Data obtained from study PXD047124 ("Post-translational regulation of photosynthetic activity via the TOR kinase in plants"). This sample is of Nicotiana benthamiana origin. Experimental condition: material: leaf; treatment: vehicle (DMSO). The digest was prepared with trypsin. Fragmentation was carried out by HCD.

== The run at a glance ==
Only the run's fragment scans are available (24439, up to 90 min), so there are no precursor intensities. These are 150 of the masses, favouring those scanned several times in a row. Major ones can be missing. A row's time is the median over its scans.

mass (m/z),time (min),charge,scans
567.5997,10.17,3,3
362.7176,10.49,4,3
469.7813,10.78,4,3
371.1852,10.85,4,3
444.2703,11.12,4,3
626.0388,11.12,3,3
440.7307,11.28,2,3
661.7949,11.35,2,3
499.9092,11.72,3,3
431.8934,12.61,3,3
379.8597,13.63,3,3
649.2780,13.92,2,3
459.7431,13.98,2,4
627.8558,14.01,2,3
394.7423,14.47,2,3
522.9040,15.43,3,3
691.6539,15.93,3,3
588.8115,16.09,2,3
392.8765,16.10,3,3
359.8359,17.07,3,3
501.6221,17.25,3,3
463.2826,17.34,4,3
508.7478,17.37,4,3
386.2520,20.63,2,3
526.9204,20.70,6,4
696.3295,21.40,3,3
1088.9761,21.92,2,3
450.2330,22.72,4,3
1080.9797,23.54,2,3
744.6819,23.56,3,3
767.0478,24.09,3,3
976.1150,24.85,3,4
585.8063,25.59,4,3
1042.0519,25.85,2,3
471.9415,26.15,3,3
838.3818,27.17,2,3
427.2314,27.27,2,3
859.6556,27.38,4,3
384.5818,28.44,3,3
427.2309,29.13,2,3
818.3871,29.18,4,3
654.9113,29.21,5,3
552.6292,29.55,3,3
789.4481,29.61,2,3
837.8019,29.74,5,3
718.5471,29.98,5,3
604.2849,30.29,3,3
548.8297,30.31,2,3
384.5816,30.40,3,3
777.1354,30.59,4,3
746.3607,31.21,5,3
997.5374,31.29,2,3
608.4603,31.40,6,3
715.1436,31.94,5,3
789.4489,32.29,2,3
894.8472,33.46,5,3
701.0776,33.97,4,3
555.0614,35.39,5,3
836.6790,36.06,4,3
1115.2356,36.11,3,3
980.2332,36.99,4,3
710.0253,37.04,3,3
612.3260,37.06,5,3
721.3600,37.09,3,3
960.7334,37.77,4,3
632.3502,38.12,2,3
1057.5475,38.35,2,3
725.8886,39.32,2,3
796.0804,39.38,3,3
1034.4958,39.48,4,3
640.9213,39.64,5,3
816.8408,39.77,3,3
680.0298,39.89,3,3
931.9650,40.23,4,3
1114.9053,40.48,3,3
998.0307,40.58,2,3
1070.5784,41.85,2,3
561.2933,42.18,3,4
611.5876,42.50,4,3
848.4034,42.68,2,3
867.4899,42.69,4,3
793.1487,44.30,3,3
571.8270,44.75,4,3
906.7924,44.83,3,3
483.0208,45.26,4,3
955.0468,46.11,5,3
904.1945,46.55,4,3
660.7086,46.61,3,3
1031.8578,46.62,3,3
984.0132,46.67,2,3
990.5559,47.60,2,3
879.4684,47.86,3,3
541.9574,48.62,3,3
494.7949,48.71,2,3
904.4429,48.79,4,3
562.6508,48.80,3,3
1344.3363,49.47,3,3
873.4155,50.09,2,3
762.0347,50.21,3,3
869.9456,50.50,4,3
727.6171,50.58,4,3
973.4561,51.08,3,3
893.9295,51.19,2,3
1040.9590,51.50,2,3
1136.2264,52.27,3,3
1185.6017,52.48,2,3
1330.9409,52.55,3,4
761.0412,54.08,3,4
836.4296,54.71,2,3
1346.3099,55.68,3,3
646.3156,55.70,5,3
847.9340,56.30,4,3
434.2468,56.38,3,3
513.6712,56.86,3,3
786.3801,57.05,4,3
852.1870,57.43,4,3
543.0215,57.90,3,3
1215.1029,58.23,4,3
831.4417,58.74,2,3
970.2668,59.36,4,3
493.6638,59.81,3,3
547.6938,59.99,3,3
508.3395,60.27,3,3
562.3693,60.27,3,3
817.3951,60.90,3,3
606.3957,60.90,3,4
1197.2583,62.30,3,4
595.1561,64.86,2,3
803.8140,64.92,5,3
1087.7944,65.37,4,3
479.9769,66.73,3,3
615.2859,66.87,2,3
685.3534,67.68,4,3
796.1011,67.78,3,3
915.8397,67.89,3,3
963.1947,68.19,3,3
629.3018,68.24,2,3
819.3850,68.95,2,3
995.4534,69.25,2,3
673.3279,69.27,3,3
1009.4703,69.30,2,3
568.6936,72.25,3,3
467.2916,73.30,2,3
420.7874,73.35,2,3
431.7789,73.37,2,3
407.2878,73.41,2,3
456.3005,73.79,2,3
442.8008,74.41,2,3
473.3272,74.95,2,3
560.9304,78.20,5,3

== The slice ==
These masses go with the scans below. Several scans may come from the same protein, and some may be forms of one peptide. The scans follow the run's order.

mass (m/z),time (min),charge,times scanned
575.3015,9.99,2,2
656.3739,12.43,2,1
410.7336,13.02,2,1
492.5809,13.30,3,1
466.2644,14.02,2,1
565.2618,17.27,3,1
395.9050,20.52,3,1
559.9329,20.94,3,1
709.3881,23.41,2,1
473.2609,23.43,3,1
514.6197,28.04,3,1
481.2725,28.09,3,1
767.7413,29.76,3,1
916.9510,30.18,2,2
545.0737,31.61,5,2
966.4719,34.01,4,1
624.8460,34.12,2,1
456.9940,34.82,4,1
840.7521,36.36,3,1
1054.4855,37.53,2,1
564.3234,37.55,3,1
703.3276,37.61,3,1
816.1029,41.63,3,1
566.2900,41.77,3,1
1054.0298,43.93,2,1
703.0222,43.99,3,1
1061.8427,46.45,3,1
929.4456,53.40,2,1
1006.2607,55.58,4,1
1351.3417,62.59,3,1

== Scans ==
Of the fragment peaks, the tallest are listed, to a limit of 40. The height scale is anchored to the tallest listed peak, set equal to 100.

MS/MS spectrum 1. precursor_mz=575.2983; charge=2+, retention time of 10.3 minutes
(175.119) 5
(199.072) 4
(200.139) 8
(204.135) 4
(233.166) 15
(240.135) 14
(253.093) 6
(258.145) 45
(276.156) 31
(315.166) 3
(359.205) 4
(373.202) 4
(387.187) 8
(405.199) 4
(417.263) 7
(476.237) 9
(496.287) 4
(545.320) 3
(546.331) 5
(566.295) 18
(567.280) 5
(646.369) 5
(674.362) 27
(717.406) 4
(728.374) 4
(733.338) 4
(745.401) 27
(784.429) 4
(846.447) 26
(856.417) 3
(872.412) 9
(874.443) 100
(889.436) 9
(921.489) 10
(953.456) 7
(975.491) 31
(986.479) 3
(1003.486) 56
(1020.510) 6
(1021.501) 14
Peptide candidates: {"FIRQEAEEK": "high, 99%"}
Ion assignments: a2 (233.17); y2-H2O (258.15); y2 (276.16); b6^2 (373.20); y3-H2O (387.19); y3 (405.20); b3 (417.26); y4 (476.24); b4 (545.32); parent-H2O^2 (566.30); a5 (646.37); b5 (674.36); a6 (717.41); b6-NH3 (728.37); y6 (733.34); b6 (745.40); a7 (846.45); y7-NH3 (872.41); b7 (874.44); y7 (889.44); a8 (975.49); b8 (1003.49)

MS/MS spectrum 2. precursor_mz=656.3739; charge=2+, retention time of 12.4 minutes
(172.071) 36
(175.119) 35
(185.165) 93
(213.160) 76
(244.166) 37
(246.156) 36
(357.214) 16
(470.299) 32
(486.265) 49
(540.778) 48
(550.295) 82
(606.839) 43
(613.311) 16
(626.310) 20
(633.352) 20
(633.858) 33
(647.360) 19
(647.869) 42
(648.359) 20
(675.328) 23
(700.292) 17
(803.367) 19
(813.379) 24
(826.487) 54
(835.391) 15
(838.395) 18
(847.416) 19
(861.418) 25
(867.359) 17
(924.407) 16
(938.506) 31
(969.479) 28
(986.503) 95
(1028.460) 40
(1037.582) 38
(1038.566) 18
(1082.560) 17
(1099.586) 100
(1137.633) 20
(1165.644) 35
Peptide candidates: {"VLIGGRETPGGQK": "high, 99%"}
Ion assignments: a2 (185.17); b2 (213.16); y5 (486.27); y11^2 (550.30); y12^2 (606.84); parent-H2O^2 (647.36); parent-NH3^2 (647.87); b8 (826.49); y10-NH3 (969.48); y10 (986.50); b11 (1037.58); y11-NH3 (1082.56); y11 (1099.59); a12 (1137.63); b12 (1165.64)

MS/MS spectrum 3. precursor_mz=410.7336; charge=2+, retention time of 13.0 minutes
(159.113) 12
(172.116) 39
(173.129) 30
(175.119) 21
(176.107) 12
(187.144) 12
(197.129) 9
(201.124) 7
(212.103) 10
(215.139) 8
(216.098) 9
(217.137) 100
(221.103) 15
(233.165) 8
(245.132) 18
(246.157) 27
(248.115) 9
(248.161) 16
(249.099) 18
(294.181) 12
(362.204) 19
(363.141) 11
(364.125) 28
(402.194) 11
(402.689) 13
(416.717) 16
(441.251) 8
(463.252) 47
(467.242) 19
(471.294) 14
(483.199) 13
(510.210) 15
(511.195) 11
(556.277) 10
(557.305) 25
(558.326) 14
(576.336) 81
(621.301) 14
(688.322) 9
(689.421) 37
Peptide candidates: {"MLITNTK": "fairly high, 90%"}
Ion assignments: internal IT-CO (187.14); internal IT-H2O (197.13); internal IT (215.14); internal TN (216.10); a2 (217.14); b2 (245.13); y2 (248.16); y3 (362.20); b4-H2O (441.25); y4 (463.25); b5-NH3 (556.28); y5-H2O (558.33); y5 (576.34); y6 (689.42)

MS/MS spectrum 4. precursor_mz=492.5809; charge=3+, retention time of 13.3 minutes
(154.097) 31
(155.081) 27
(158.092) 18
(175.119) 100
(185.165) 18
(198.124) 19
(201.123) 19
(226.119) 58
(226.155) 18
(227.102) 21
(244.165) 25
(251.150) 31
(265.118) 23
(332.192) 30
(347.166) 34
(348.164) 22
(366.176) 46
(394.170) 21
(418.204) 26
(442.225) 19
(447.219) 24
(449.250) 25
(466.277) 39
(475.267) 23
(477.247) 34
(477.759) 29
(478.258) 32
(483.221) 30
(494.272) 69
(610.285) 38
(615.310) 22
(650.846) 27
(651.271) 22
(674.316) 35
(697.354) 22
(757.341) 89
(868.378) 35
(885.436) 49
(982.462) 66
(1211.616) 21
Peptide candidates: {"KDIHPQFYDNAK": "high, 99%"}
Ion assignments: y2-NH3 (201.12); b2-H2O (226.12); b2-NH3 (227.10); internal IH (251.15); y3 (332.19); internal DIH (366.18); y4 (447.22); a4 (466.28); b4-NH3 (477.25); y8-NH3^2 (483.22); b4 (494.27); y5 (610.29); y11^2 (674.32); y6 (757.34); y7-NH3 (868.38); y8 (982.46)

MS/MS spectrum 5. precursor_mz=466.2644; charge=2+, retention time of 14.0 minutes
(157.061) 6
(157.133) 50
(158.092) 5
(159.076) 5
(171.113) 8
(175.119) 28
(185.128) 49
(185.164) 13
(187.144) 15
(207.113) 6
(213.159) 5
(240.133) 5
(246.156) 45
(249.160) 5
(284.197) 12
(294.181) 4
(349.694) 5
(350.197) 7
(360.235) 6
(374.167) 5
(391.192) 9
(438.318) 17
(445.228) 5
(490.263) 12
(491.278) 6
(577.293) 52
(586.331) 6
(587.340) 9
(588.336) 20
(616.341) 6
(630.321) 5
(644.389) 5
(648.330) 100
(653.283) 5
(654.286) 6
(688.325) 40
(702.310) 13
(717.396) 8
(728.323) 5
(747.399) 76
Peptide candidates: {"ALVASVSER": "high, 99%"}
Ion assignments: a2 (157.13); y1-NH3 (158.09); internal AS (159.08); internal VA (171.11); y1 (175.12); b2 (185.13); internal LV-CO (185.16); internal LV (213.16); b3 (284.20); y3-NH3 (374.17); y3 (391.19); y4 (490.26); y5 (577.29); y6-H2O (630.32); y6 (648.33); y7 (747.40)

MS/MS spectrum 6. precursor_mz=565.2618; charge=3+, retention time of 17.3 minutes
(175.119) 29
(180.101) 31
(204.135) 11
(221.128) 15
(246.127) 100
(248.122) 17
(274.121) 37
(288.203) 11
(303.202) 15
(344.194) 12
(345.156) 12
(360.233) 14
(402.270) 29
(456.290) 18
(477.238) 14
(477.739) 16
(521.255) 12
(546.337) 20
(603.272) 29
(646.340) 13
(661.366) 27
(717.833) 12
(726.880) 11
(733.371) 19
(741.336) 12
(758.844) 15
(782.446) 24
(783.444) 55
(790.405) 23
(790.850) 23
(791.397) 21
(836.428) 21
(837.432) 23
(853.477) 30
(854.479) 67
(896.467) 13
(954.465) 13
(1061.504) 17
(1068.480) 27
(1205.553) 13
Peptide candidates: {"LM(ox)EVHGDYSEDVGVK": "high, 99%"}
Ion assignments: y3 (303.20); y4 (402.27); y11^2 (603.27); y6 (646.34); y7 (733.37); y14-CH4SO^2 (758.84); y14^2 (790.85); y10 (1068.48); y11 (1205.55)

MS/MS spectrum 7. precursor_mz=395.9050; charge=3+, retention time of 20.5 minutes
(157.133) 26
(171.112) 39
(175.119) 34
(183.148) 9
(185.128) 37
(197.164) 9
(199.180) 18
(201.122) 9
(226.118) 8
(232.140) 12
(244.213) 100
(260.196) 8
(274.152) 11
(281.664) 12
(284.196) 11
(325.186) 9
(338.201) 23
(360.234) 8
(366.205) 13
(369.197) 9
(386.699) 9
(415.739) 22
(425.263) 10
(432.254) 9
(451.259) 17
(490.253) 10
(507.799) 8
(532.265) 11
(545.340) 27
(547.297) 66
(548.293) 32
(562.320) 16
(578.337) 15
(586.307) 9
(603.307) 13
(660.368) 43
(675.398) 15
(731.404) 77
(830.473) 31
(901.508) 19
Peptide candidates: {"AVLAVADLERK via the M+1 peak": "high, 99%"}
Ion assignments: b2 (171.11); b3 (284.20); y6^2 (366.21); y7^2 (415.74); y3 (432.25); y8^2 (451.26); y9^2 (507.80); y4 (545.34); y5 (660.37); y6 (731.40); y7 (830.47); y8 (901.51)

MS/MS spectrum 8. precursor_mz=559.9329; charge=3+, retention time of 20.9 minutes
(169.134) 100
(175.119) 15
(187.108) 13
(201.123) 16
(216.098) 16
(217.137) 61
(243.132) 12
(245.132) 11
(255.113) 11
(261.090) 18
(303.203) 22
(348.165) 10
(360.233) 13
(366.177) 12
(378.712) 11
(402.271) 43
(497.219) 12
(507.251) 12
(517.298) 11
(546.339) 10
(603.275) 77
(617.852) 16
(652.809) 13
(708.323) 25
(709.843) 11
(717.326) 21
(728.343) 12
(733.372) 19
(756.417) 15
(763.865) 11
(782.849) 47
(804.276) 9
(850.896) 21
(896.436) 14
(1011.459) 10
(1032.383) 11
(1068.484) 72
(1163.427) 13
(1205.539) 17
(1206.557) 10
Relative to scan 6, this peptide measures about 15.99 Da lighter. Shared peaks include scan 6's y3, y4, y7, y10, y11 and y11^2. Moved by the same mass, divided by the ion's charge: that scan's y14^2 to 782.85.
Peptide candidates: {"LMEVHGDYSEDVGVK": "high, 99%"}
Ion assignments: a2 (217.14); b2 (245.13); internal ME (261.09); y3 (303.20); internal EVH-H2O (348.17); internal EVH (366.18); y4 (402.27); internal MEVH (497.22); y5 (517.30); y11^2 (603.28); y12^2 (652.81); y13-H2O^2 (708.32); y13^2 (717.33); y7 (733.37); y14^2 (782.85); y8 (896.44); y9 (1011.46); y10 (1068.48); y11 (1205.54)

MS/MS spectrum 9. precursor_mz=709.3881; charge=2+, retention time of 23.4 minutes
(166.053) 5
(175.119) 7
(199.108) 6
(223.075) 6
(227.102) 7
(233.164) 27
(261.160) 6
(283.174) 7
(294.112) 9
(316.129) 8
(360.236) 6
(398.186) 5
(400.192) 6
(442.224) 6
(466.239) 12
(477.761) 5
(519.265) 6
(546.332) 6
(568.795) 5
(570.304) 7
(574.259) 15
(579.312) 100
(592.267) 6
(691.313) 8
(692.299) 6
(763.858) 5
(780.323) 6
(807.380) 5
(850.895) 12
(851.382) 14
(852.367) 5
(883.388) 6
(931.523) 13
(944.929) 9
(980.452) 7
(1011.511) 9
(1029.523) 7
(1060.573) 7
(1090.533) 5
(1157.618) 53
Peptide candidates: {"FIPESIGREIEK": "fairly high, 90%"}
Ion assignments: internal PE-CO (199.11); internal PE (227.10); a2 (233.16); b2 (261.16); y10-H2O^2 (570.30); y10^2 (579.31); y8 (931.52); y9 (1060.57); y10 (1157.62)

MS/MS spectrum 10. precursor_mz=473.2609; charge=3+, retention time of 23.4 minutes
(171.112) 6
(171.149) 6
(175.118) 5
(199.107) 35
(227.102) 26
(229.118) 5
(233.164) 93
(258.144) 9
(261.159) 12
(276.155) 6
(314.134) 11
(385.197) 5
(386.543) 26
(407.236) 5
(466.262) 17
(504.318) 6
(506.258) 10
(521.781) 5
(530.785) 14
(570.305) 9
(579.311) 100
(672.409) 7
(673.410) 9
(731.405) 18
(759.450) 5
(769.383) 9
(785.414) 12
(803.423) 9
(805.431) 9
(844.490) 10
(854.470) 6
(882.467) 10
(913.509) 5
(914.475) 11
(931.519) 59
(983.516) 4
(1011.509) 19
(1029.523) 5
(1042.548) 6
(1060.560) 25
The same neutral mass as scan 9, at another charge and at about the same time. Recurring here: scan 9's b2, y8, y9 and y10^2.
Peptide candidates: {"FIPESIGREIEK": "high, 99%"}
Ion assignments: internal IG (171.11); internal PE-CO (199.11); internal PE (227.10); a2 (233.16); y2-H2O (258.14); b2 (261.16); y2 (276.16); internal PES (314.13); y10^3 (386.54); y8^2 (466.26); y9-H2O^2 (521.78); y9^2 (530.79); y10-H2O^2 (570.31); y10^2 (579.31); y6 (731.41); y7 (844.49); y8-H2O (913.51); y8 (931.52); y9-H2O (1042.55); y9 (1060.56)

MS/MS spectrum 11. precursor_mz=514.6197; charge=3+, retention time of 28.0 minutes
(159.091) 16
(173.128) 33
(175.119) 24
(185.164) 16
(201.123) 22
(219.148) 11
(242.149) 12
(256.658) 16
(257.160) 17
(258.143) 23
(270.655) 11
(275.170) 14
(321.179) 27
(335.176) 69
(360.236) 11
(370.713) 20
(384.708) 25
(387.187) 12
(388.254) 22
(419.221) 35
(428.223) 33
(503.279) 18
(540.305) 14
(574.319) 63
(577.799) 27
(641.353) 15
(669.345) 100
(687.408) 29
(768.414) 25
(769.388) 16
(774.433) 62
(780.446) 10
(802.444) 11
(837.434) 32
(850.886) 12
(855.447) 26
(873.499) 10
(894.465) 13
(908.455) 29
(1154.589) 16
Peptide candidates: {"HRVFEVSLADLQK": "high, 99%"}
Ion assignments: internal SL-CO (173.13); internal SL (201.12); internal LQ (242.15); y2-H2O (257.16); y2-NH3 (258.14); b4^2 (270.66); y2 (275.17); b5^2 (335.18); b6^2 (384.71); internal SLAD (387.19); y3 (388.25); b7-H2O^2 (419.22); b7^2 (428.22); y4 (503.28); b4 (540.31); y5 (574.32); b10^2 (577.80); a5 (641.35); b5 (669.35); y6 (687.41); b6 (768.41); y7 (774.43); b7-H2O (837.43); b7 (855.45); y8 (873.50); b10 (1154.59)

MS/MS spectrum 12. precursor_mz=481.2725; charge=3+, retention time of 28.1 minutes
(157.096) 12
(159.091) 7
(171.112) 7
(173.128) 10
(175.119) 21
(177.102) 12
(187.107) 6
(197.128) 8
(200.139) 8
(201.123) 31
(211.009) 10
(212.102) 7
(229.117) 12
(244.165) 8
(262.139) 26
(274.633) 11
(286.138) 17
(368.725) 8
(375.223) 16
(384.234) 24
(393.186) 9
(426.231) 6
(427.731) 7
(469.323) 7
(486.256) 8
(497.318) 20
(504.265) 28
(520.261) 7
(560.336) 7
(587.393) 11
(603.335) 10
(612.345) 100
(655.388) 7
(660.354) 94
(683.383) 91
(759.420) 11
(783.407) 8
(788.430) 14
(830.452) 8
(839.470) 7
Peptide candidates: {"RLNLDAVGVELDK": "high, 99%"}
Ion assignments: internal VG (157.10); internal AV (171.11); internal LD-CO (201.12); internal LD (229.12); y2 (262.14); internal DAV (286.14); y3 (375.22); b3 (384.23); a4 (469.32); y4-H2O (486.26); b4 (497.32); y4 (504.27); y5 (603.34); b5 (612.35); a6 (655.39); y6 (660.35); b6 (683.38); y7 (759.42); y8 (830.45); b8 (839.47)

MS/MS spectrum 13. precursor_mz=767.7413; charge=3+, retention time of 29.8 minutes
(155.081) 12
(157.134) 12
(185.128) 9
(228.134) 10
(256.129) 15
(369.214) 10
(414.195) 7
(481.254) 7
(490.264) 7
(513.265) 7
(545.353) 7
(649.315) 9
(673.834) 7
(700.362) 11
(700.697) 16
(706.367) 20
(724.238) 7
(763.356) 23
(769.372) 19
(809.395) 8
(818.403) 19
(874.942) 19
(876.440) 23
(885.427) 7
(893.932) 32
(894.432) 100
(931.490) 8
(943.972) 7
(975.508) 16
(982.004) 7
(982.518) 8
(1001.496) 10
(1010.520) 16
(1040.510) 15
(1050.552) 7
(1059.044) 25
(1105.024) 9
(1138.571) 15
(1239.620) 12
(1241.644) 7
Peptide candidates: {"IAPGTLLGTTHTYVINTGTQDK": "high, 99%"}
Ion assignments: internal PG (155.08); a2 (157.13); b2 (185.13); internal IN (228.13); internal PGT (256.13); internal PGTL (369.21); internal YVIN (490.26); y6 (649.32); y20^3 (706.37); y7 (763.36); y15-H2O^2 (809.40); y15^2 (818.40); y16^2 (874.94); y8 (876.44); y17^2 (931.49); y9 (975.51); y18^2 (982.00); y19^2 (1010.52); y20^2 (1059.04); y10 (1138.57); y11 (1239.62)

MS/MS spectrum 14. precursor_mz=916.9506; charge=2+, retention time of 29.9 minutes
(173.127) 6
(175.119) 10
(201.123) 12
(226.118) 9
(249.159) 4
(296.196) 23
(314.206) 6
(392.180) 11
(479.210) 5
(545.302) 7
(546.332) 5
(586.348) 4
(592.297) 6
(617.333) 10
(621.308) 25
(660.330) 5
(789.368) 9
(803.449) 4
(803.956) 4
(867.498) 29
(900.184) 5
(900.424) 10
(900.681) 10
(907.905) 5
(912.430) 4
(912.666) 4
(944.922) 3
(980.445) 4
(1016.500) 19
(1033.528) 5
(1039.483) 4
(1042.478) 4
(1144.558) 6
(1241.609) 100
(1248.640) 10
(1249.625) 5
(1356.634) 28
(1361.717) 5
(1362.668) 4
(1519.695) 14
Peptide candidates: {"LSIYDPQVQEDQIQ(deam)R": "low, 55%", "LSIYDPQVQEDQ(deam)IQR": "low, 45%"}
The peaks do not settle the modification site.
Ion assignments (top candidate): a2 (173.13); y1 (175.12); b2 (201.12); internal PQ (226.12); b3-H2O (296.20); b3 (314.21); internal IYD (392.18); internal SIYD (479.21); y4 (545.30); b5 (592.30); y10^2 (621.31); y5 (660.33); y6 (789.37); y8 (1016.50); y9 (1144.56); y10 (1241.61); y11 (1356.63); y12 (1519.70)

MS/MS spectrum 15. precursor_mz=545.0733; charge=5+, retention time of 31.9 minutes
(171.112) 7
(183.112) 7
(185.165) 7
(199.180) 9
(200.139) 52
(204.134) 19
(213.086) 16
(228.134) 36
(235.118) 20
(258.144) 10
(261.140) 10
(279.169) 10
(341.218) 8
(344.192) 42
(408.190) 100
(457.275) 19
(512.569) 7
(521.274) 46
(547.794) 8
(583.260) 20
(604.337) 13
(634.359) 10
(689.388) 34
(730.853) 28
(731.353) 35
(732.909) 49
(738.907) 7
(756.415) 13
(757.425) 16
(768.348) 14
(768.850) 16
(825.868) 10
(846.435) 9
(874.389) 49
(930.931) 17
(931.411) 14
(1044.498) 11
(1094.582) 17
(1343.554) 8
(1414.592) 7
Peptide candidates: not identified

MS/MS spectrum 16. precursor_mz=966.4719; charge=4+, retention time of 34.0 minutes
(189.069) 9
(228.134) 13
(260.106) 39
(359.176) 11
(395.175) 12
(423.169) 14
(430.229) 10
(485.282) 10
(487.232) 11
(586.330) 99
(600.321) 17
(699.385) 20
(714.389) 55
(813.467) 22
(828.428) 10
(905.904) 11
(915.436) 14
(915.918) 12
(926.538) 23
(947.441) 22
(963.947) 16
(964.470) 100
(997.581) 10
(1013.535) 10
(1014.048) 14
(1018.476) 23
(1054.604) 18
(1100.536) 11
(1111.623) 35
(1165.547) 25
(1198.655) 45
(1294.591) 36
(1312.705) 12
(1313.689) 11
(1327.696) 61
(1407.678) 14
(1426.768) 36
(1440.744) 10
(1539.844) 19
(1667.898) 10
Peptide candidates: unidentified

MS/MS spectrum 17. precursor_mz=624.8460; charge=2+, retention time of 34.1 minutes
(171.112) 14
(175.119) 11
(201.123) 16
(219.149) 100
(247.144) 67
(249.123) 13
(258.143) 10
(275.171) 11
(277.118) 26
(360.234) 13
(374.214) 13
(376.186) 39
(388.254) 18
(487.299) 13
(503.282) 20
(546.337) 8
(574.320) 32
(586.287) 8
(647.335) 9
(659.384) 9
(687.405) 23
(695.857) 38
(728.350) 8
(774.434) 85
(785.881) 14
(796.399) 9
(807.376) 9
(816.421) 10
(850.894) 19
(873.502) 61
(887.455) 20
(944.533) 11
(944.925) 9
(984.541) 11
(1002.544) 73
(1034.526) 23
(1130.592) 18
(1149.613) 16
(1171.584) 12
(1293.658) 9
Compared with scan 11, the neutral mass is about 293.16 Da lighter. The peaks in common include scan 11's y2, y3, y4, y5, y6, y7 and y8. Moved by the same mass: scan 11's b4 to 247.14 (b2 here), b5 to 376.19 (b3 here).
Peptide candidates: {"VFEVSLADLQK": "high, 99%"}
Ion assignments: internal SL (201.12); a2 (219.15); b2 (247.14); internal FE-CO (249.12); y2-NH3 (258.14); y2 (275.17); internal FE (277.12); b3 (376.19); y3 (388.25); y4 (503.28); y5 (574.32); y6 (687.41); y7 (774.43); y8 (873.50); y9-H2O (984.54); y9 (1002.54); y10 (1149.61)

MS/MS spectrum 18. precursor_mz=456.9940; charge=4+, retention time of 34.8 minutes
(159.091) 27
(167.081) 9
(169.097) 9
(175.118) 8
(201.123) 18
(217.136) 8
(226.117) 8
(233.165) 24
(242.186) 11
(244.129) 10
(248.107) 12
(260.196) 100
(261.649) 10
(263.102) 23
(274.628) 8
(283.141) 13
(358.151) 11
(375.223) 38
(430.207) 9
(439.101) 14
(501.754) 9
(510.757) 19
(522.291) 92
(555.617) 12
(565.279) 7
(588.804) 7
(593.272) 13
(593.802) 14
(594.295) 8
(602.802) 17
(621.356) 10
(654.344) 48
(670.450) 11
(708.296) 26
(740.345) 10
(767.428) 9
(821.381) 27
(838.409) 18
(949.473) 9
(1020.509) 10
Peptide candidates: {"KDWYDIKAPSVFDIK": "high, 99%"}
Ion assignments: imm W (159.09); internal AP (169.10); b2-H2O (226.12); y2-H2O (242.19); b2 (244.13); y2 (260.20); y4^2 (261.65); internal FD (263.10); y3 (375.22); b3 (430.21); b8-H2O^2 (501.75); b8^2 (510.76); y4 (522.29); a4 (565.28); b4 (593.27); b10-H2O^2 (593.80); b10^2 (602.80); y5 (621.36); b5 (708.30); b6 (821.38); b7 (949.47); b8 (1020.51)

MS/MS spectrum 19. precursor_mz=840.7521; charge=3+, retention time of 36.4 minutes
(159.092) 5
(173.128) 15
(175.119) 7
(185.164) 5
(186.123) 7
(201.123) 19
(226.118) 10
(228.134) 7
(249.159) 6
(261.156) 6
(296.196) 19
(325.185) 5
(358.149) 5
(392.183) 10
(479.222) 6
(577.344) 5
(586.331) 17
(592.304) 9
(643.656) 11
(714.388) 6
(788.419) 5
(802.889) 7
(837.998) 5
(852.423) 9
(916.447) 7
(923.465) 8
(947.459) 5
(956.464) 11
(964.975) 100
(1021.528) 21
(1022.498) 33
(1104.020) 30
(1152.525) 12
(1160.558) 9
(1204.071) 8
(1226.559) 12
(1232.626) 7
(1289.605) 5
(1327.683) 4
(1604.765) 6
Peptide candidates: {"LSIYDPQVQEDQIQRDLSMNK": "high, 99%"}
Ion assignments: a2 (173.13); b2 (201.12); internal PQ (226.12); internal QV (228.13); y2 (261.16); b3-H2O (296.20); internal PQV (325.19); internal IYD (392.18); y4 (479.22); b5 (592.30); y13^2 (802.89); y14^2 (852.42); y15^2 (916.45); b16-NH3^2 (956.46); b16^2 (964.98); b17^2 (1021.53); y17^2 (1022.50); y18^2 (1104.02); y19^2 (1160.56); y20^2 (1204.07); y10 (1232.63); y13 (1604.77)

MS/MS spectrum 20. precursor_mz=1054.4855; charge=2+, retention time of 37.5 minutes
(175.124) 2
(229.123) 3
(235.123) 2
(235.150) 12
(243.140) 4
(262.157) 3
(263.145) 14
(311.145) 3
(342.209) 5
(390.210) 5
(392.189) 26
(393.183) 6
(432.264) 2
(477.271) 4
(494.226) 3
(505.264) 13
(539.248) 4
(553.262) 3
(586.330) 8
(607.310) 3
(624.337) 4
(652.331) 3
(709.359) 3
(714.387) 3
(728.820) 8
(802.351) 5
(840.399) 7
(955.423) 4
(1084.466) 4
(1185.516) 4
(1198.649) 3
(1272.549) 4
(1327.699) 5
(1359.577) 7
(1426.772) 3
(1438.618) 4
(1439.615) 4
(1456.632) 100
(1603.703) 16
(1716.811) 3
Peptide candidates: {"YVELFPSSTEDMNYAVSR": "high, 99%"}
Ion assignments: a4 (477.27); b4 (505.26); a5 (624.34); b5 (652.33); y6 (709.36); y13^2 (728.82); y14^2 (802.35); y7 (840.40); y8 (955.42); y9 (1084.47); y10 (1185.52); y11 (1272.55); y12 (1359.58); y13-H2O (1438.62); y13-NH3 (1439.62); y13 (1456.63); y14 (1603.70)

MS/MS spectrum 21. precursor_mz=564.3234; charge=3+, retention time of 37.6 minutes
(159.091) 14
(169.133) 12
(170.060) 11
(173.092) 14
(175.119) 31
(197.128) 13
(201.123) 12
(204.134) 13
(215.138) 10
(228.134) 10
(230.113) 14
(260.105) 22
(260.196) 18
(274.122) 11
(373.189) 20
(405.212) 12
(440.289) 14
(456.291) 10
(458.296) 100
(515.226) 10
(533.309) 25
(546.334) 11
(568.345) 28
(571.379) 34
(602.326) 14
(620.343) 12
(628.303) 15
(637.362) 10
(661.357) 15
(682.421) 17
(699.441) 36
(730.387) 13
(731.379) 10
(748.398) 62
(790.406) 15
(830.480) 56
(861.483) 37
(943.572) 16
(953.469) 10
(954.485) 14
Peptide candidates: {"KFSGLSQIMQIPTLK": "high, 99%"}
Ion assignments: internal TL-H2O (197.13); internal LS (201.12); internal TL (215.14); internal MQ (260.11); y2 (260.20); internal QIM (373.19); internal FSGL (405.21); y4-H2O (440.29); y4 (458.30); b5 (533.31); y5 (571.38); b6-H2O (602.33); b6 (620.34); y6-NH3 (682.42); y6 (699.44); b7-H2O (730.39); b7-NH3 (731.38); b7 (748.40); y7 (830.48); b8 (861.48); y8 (943.57)

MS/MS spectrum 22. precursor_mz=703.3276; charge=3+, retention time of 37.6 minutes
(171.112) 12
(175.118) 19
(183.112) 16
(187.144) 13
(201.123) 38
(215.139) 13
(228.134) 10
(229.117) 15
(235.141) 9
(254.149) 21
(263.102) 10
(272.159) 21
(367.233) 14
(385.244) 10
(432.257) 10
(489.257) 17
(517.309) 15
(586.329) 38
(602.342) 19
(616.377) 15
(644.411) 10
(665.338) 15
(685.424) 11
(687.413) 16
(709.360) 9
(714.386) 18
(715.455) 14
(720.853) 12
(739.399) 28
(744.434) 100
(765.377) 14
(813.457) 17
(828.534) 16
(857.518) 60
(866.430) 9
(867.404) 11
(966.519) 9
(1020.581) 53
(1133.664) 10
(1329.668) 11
Peptide candidates: {"YVELFPSSTEDMNYAVSR": "low, 60%"}
Ion assignments: y1 (175.12); a2 (235.14); y4 (432.26); y6 (709.36)

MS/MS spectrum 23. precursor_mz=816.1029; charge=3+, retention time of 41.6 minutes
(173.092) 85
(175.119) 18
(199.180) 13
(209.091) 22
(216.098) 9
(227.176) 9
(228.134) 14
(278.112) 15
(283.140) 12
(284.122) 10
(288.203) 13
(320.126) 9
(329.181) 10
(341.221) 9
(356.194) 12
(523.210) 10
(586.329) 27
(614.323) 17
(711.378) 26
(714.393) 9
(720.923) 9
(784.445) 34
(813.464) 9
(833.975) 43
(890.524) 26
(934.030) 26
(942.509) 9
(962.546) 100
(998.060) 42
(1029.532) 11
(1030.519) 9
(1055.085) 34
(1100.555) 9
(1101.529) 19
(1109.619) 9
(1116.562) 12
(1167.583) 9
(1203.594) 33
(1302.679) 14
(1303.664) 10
Peptide candidates: {"SSYNAGSLVQAEITEIRPLELR": "fairly high, 90%"}
Ion assignments: y1 (175.12); internal AGS (216.10); internal VQ (228.13); internal YN (278.11); y2 (288.20); b3-H2O (320.13); internal AGSL (329.18); internal LVQ (341.22); b5 (523.21); y13^2 (784.45); y14^2 (833.98); y15^2 (890.52); y16^2 (934.03); y17^2 (962.55); y18^2 (998.06); y19^2 (1055.09); y9-NH3 (1109.62)

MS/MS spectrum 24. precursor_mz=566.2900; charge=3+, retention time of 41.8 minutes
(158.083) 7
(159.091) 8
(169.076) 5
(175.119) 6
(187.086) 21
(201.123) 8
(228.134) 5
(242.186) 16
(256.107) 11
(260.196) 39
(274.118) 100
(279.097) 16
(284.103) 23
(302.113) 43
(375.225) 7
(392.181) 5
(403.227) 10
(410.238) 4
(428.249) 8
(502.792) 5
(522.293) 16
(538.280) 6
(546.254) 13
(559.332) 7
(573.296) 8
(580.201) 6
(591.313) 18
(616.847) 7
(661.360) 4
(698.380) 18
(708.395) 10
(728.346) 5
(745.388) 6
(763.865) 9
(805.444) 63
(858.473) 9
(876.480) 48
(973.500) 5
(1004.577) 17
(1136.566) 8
Compared with scan 18, the neutral mass is about 128.10 Da lighter. Recurring here: that scan's y2, y3 and y4. Shifted by that mass: that scan's b3 to 302.11 (b2 here), b5 to 580.20 (b4 here).
Peptide candidates: {"DWYDIKAPSVFDIK": "high, 99%"}
Ion assignments: imm W (159.09); y2-H2O (242.19); y2 (260.20); a2 (274.12); internal YD (279.10); b2-H2O (284.10); b2 (302.11); y3 (375.23); internal YDI (392.18); y7^2 (403.23); internal DIKA (428.25); y9^2 (502.79); y4 (522.29); internal PSVFD (546.25); y10^2 (559.33); b4 (580.20); y11^2 (616.85); y12^2 (698.38); y6 (708.40); y7 (805.44); y8-H2O (858.47); y8 (876.48); y9 (1004.58)

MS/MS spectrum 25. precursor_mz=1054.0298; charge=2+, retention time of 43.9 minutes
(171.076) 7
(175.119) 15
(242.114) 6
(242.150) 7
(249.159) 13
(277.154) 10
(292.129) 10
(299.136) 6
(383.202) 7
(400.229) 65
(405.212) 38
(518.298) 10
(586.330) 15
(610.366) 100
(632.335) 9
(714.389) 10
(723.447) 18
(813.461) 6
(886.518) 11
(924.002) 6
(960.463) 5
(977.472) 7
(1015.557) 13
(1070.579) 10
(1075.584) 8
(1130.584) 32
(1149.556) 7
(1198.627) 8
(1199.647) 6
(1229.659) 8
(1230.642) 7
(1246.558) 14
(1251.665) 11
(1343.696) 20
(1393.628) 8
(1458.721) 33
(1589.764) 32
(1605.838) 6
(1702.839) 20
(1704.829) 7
Peptide candidates: {"IYQLMDNVDEYIPIPQR": "high, 99%"}
Ion assignments: y1 (175.12); internal QL (242.15); a2 (249.16); b2 (277.15); internal YQ (292.13); y3-NH3 (383.20); y3 (400.23); b3 (405.21); b4 (518.30); y5 (610.37); y6 (723.45); y7 (886.52); b8 (977.47); y8 (1015.56); y9 (1130.58); y10 (1229.66); y11 (1343.70); y12 (1458.72); y13 (1589.76); y14 (1702.84)

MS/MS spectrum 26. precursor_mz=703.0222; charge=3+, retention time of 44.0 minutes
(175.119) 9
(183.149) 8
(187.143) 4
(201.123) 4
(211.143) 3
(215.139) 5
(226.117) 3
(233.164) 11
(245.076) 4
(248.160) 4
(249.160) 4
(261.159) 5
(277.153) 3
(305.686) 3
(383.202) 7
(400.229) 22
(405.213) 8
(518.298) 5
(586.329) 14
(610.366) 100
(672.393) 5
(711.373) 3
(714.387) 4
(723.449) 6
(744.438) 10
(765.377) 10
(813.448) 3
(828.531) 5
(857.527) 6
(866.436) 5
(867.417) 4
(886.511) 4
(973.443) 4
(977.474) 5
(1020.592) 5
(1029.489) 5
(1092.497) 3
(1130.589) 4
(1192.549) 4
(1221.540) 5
The same neutral mass as scan 25, at another charge and at about the same time. The peaks in common include scan 25's b4, b8, y1, y3, y5, y6, y7 and y9.
Peptide candidates: {"IYQLMDNVDEYIPIPQR": "high, 99%"}
Ion assignments: y1 (175.12); internal IP-CO (183.15); internal IP (211.14); internal PQ (226.12); internal DE (245.08); a2 (249.16); b2 (277.15); y5^2 (305.69); y3-NH3 (383.20); y3 (400.23); b3 (405.21); b4 (518.30); y5 (610.37); y6 (723.45); y7 (886.51); b8 (977.47); b9 (1092.50); y9 (1130.59); b10 (1221.54)

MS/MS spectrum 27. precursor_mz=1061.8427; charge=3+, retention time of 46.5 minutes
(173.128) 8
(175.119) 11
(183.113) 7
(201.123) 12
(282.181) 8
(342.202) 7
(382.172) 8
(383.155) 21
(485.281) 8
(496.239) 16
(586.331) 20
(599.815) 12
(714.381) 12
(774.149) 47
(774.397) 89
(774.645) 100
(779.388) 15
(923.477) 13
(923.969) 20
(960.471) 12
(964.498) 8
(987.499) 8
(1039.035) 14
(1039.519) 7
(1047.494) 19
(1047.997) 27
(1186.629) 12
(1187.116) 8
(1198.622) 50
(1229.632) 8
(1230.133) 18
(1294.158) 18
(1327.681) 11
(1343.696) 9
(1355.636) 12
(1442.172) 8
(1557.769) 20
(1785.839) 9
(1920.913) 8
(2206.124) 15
Peptide candidates: {"LDIMFNNAGIPGNLDFNIVDSDNENFKR via the M+1 peak": "very low, 35%", "LDIMFN(deam)NAGIPGNLDFNIVDSDNENFKR": "very low, 5%", "LDIMFNN(deam)AGIPGNLDFNIVDSDNENFKR": "very low, 5%"}
The extra dalton could be deamidation or an isotope peak.
Ion assignments (top candidate): y1 (175.12); a2 (201.12); b3 (342.20); y8-H2O^2 (496.24); y18^2 (1047.49); y18^2 M+1 (1048.00); y24^2 (1355.64)

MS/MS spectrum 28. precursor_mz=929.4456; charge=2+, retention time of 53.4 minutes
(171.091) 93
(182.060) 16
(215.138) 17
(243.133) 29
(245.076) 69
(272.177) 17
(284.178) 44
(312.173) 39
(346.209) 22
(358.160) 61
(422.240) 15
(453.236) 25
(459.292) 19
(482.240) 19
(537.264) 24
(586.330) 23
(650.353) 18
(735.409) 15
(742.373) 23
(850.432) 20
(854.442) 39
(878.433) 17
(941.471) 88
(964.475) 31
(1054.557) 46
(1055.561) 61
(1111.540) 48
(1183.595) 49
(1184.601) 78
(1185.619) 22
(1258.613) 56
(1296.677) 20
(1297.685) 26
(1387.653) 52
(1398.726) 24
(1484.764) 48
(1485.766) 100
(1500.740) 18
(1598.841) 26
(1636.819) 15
Peptide candidates: {"EDIIEFFNDFELAQK": "high, 99%"}
Ion assignments: b2 (245.08); y3 (346.21); b3 (358.16); b4-H2O (453.24); y4 (459.29); y6 (735.41); y7 (850.43); y8 (964.48); y9 (1111.54); y10 (1258.61); y11 (1387.65); y12 (1500.74)

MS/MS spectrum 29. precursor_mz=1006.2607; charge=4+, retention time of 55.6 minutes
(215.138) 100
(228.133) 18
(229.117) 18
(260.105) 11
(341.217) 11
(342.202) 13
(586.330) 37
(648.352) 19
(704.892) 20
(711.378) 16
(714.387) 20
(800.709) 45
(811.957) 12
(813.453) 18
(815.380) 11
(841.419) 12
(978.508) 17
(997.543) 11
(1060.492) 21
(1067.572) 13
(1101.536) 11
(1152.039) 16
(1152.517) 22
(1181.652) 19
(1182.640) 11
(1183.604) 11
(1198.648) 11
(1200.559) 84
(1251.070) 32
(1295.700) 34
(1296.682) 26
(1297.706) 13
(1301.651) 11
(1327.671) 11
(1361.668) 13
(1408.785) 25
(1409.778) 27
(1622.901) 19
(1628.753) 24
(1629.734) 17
Peptide candidates: {"DLLINLRDIDNIITPPSPVMYPDDHDTWNVQVFR": "fairly high, 90%"}
Ion assignments: internal IT (215.14); internal IN (228.13); b2 (229.12); internal LIN (341.22); b3 (342.20); b11^2 (648.35); b12^2 (704.89); y20^3 (800.71); b14^2 (811.96); y19^2 (1152.04); b10 (1181.65); y20^2 (1200.56); y21^2 (1251.07); b11 (1295.70); y10 (1301.65); b12 (1408.79); b12 M+1 (1409.78); b14 (1622.90); y13 (1628.75)

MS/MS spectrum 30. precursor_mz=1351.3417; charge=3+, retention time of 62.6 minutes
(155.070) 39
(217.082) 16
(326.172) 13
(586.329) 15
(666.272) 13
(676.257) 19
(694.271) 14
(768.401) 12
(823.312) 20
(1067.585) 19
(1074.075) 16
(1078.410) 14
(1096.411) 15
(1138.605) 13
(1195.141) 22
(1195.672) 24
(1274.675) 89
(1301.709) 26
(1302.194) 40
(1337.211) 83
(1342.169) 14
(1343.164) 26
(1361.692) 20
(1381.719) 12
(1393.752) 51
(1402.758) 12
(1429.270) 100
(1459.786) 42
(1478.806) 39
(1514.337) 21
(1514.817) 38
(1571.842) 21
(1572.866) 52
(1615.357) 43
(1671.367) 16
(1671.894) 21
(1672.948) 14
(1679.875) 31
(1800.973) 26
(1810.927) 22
Peptide candidates: {"TDSEGGFESDAVAIANVLETSSAEVIGKPYYYLSVLTR": "fairly high, 90%"}
Ion assignments: b2 (217.08); a7 (666.27); b7-H2O (676.26); b7 (694.27); b8 (823.31); y19^2 (1074.08); b11-H2O (1078.41); b11 (1096.41); y20^2 (1138.61); y21^2 (1195.14); y10 (1274.68); y23^2 (1301.71); y24^2 (1337.21); y25^2 (1393.75); y11 (1402.76); y26^2 (1429.27); y12 (1459.79); y27^2 (1478.81); y28^2 (1514.34); y29^2 (1571.84); y13 (1572.87); y30^2 (1615.36); y31-NH3^2 (1671.37); y31^2 (1679.88); y15 (1800.97)

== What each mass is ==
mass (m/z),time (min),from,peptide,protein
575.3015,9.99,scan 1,FIRQEAEEK,V-type proton ATPase subunit E-like (A0A1U7WHK4)
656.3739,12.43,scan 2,VLIGGRETPGGQK,UDP-glucose 6-dehydrogenase (A0A1U7V771)
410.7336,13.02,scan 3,MLITNTK,Mevalonate kinase (A0A1U7YQX8)
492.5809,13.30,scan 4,KDIHPQFYDNAK,50S ribosomal protein L31 (A0A1U7XFI9)
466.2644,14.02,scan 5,ALVASVSER,Mevalonate kinase (A0A1U7YQX8)
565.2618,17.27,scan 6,LM(ox)EVHGDYSEDVGVK,cyc07
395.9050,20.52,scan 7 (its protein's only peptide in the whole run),AVLAVADLERK via the M+1 peak,T-complex protein 1 subunit epsilon (A0A1U7VZL2) (rests on one peptide)
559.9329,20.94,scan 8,LMEVHGDYSEDVGVK,cyc07
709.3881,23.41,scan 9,FIPESIGREIEK,cyc07
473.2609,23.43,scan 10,FIPESIGREIEK,cyc07
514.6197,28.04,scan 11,HRVFEVSLADLQK,cyc07
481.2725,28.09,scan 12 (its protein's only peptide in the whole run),RLNLDAVGVELDK,Glutathione reductase (A0A1U7X1E6) (rests on one peptide)
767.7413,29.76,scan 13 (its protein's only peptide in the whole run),IAPGTLLGTTHTYVINTGTQDK,Splicing factor 3B subunit 2 (A0A1U7X0L3) (rests on one peptide)
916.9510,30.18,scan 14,LSIYDPQVQEDQIQ(deam)R (site uncertain),UDP-glucose 6-dehydrogenase (A0A1U7V771)
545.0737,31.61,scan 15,unknown,-
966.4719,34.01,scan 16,unknown,-
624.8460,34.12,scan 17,VFEVSLADLQK,cyc07
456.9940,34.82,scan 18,KDWYDIKAPSVFDIK,cyc07
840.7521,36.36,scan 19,LSIYDPQVQEDQIQRDLSMNK,UDP-glucose 6-dehydrogenase (A0A1U7V771)
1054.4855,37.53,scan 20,YVELFPSSTEDMNYAVSR,a variant or close relative of Heterogeneous nuclear ribonucleoprotein H2 (A0A1U7XU71)
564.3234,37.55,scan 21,KFSGLSQIMQIPTLK,50S ribosomal protein L31 (A0A1U7XFI9)
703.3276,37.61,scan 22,YVELFPSSTEDMNYAVSR (uncertain),"a variant or close relative of Heterogeneous nuclear ribonucleoprotein H2 (A0A1U7XU71), if the peptide is right"
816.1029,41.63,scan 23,SSYNAGSLVQAEITEIRPLELR,rRNA biogenesis protein RRP5 (A0A1U7YI23)
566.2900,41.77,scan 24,DWYDIKAPSVFDIK,cyc07
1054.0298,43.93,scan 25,IYQLMDNVDEYIPIPQR,TUFB
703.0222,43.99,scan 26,IYQLMDNVDEYIPIPQR,TUFB
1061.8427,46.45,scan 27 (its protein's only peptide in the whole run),LDIMFNNAGIPGNLDFNIVDSDNENFKR via the M+1 peak (only a guess),"Secoisolariciresinol dehydrogenase-like (A0A1U7W1Q3), if the peptide is right (rests on one peptide)"
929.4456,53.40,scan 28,EDIIEFFNDFELAQK,Heterogeneous nuclear ribonucleoprotein H2 (A0A1U7XU71)
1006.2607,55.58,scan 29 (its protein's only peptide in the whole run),DLLINLRDIDNIITPPSPVMYPDDHDTWNVQVFR,Phospholipase D (A0A1U7V739) (rests on one peptide)
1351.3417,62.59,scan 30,TDSEGGFESDAVAIANVLETSSAEVIGKPYYYLSVLTR,a variant or close relative of PSBP2

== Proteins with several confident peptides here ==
- Scans 2, 14 and 19: 3 peptides of UDP-glucose 6-dehydrogenase (LOC104210395, A0A1U7V771, Nicotiana sylvestris). These scans cover residues 174-186 and 360-380 of its 480 residues.
- Scans 3 and 5: 2 peptides of Mevalonate kinase (LOC104247011, A0A1U7YQX8, Nicotiana sylvestris). These scans cover residues 232-238 and 245-253 of its 387 residues.
- Scans 4 and 21: 2 peptides of 50S ribosomal protein L31 (LOC104233516, A0A1U7XFI9, Nicotiana sylvestris). These scans cover residues 38-49 and 99-113 of its 129 residues.
- Scans 6, 8, 9, 10, 11, 17, 18 and 24: 6 peptides of Small ribosomal subunit protein eS1 (cyc07, Q285L8, Nicotiana tabacum). These scans cover residues 27-41, 63-75, 188-199 and 228-242 of its 261 residues.
- Scans 20 and 28: 2 peptides of Heterogeneous nuclear ribonucleoprotein H2 (LOC104237927, A0A1U7XU71, Nicotiana sylvestris) or of its close relatives. Scan 22 may belong here too.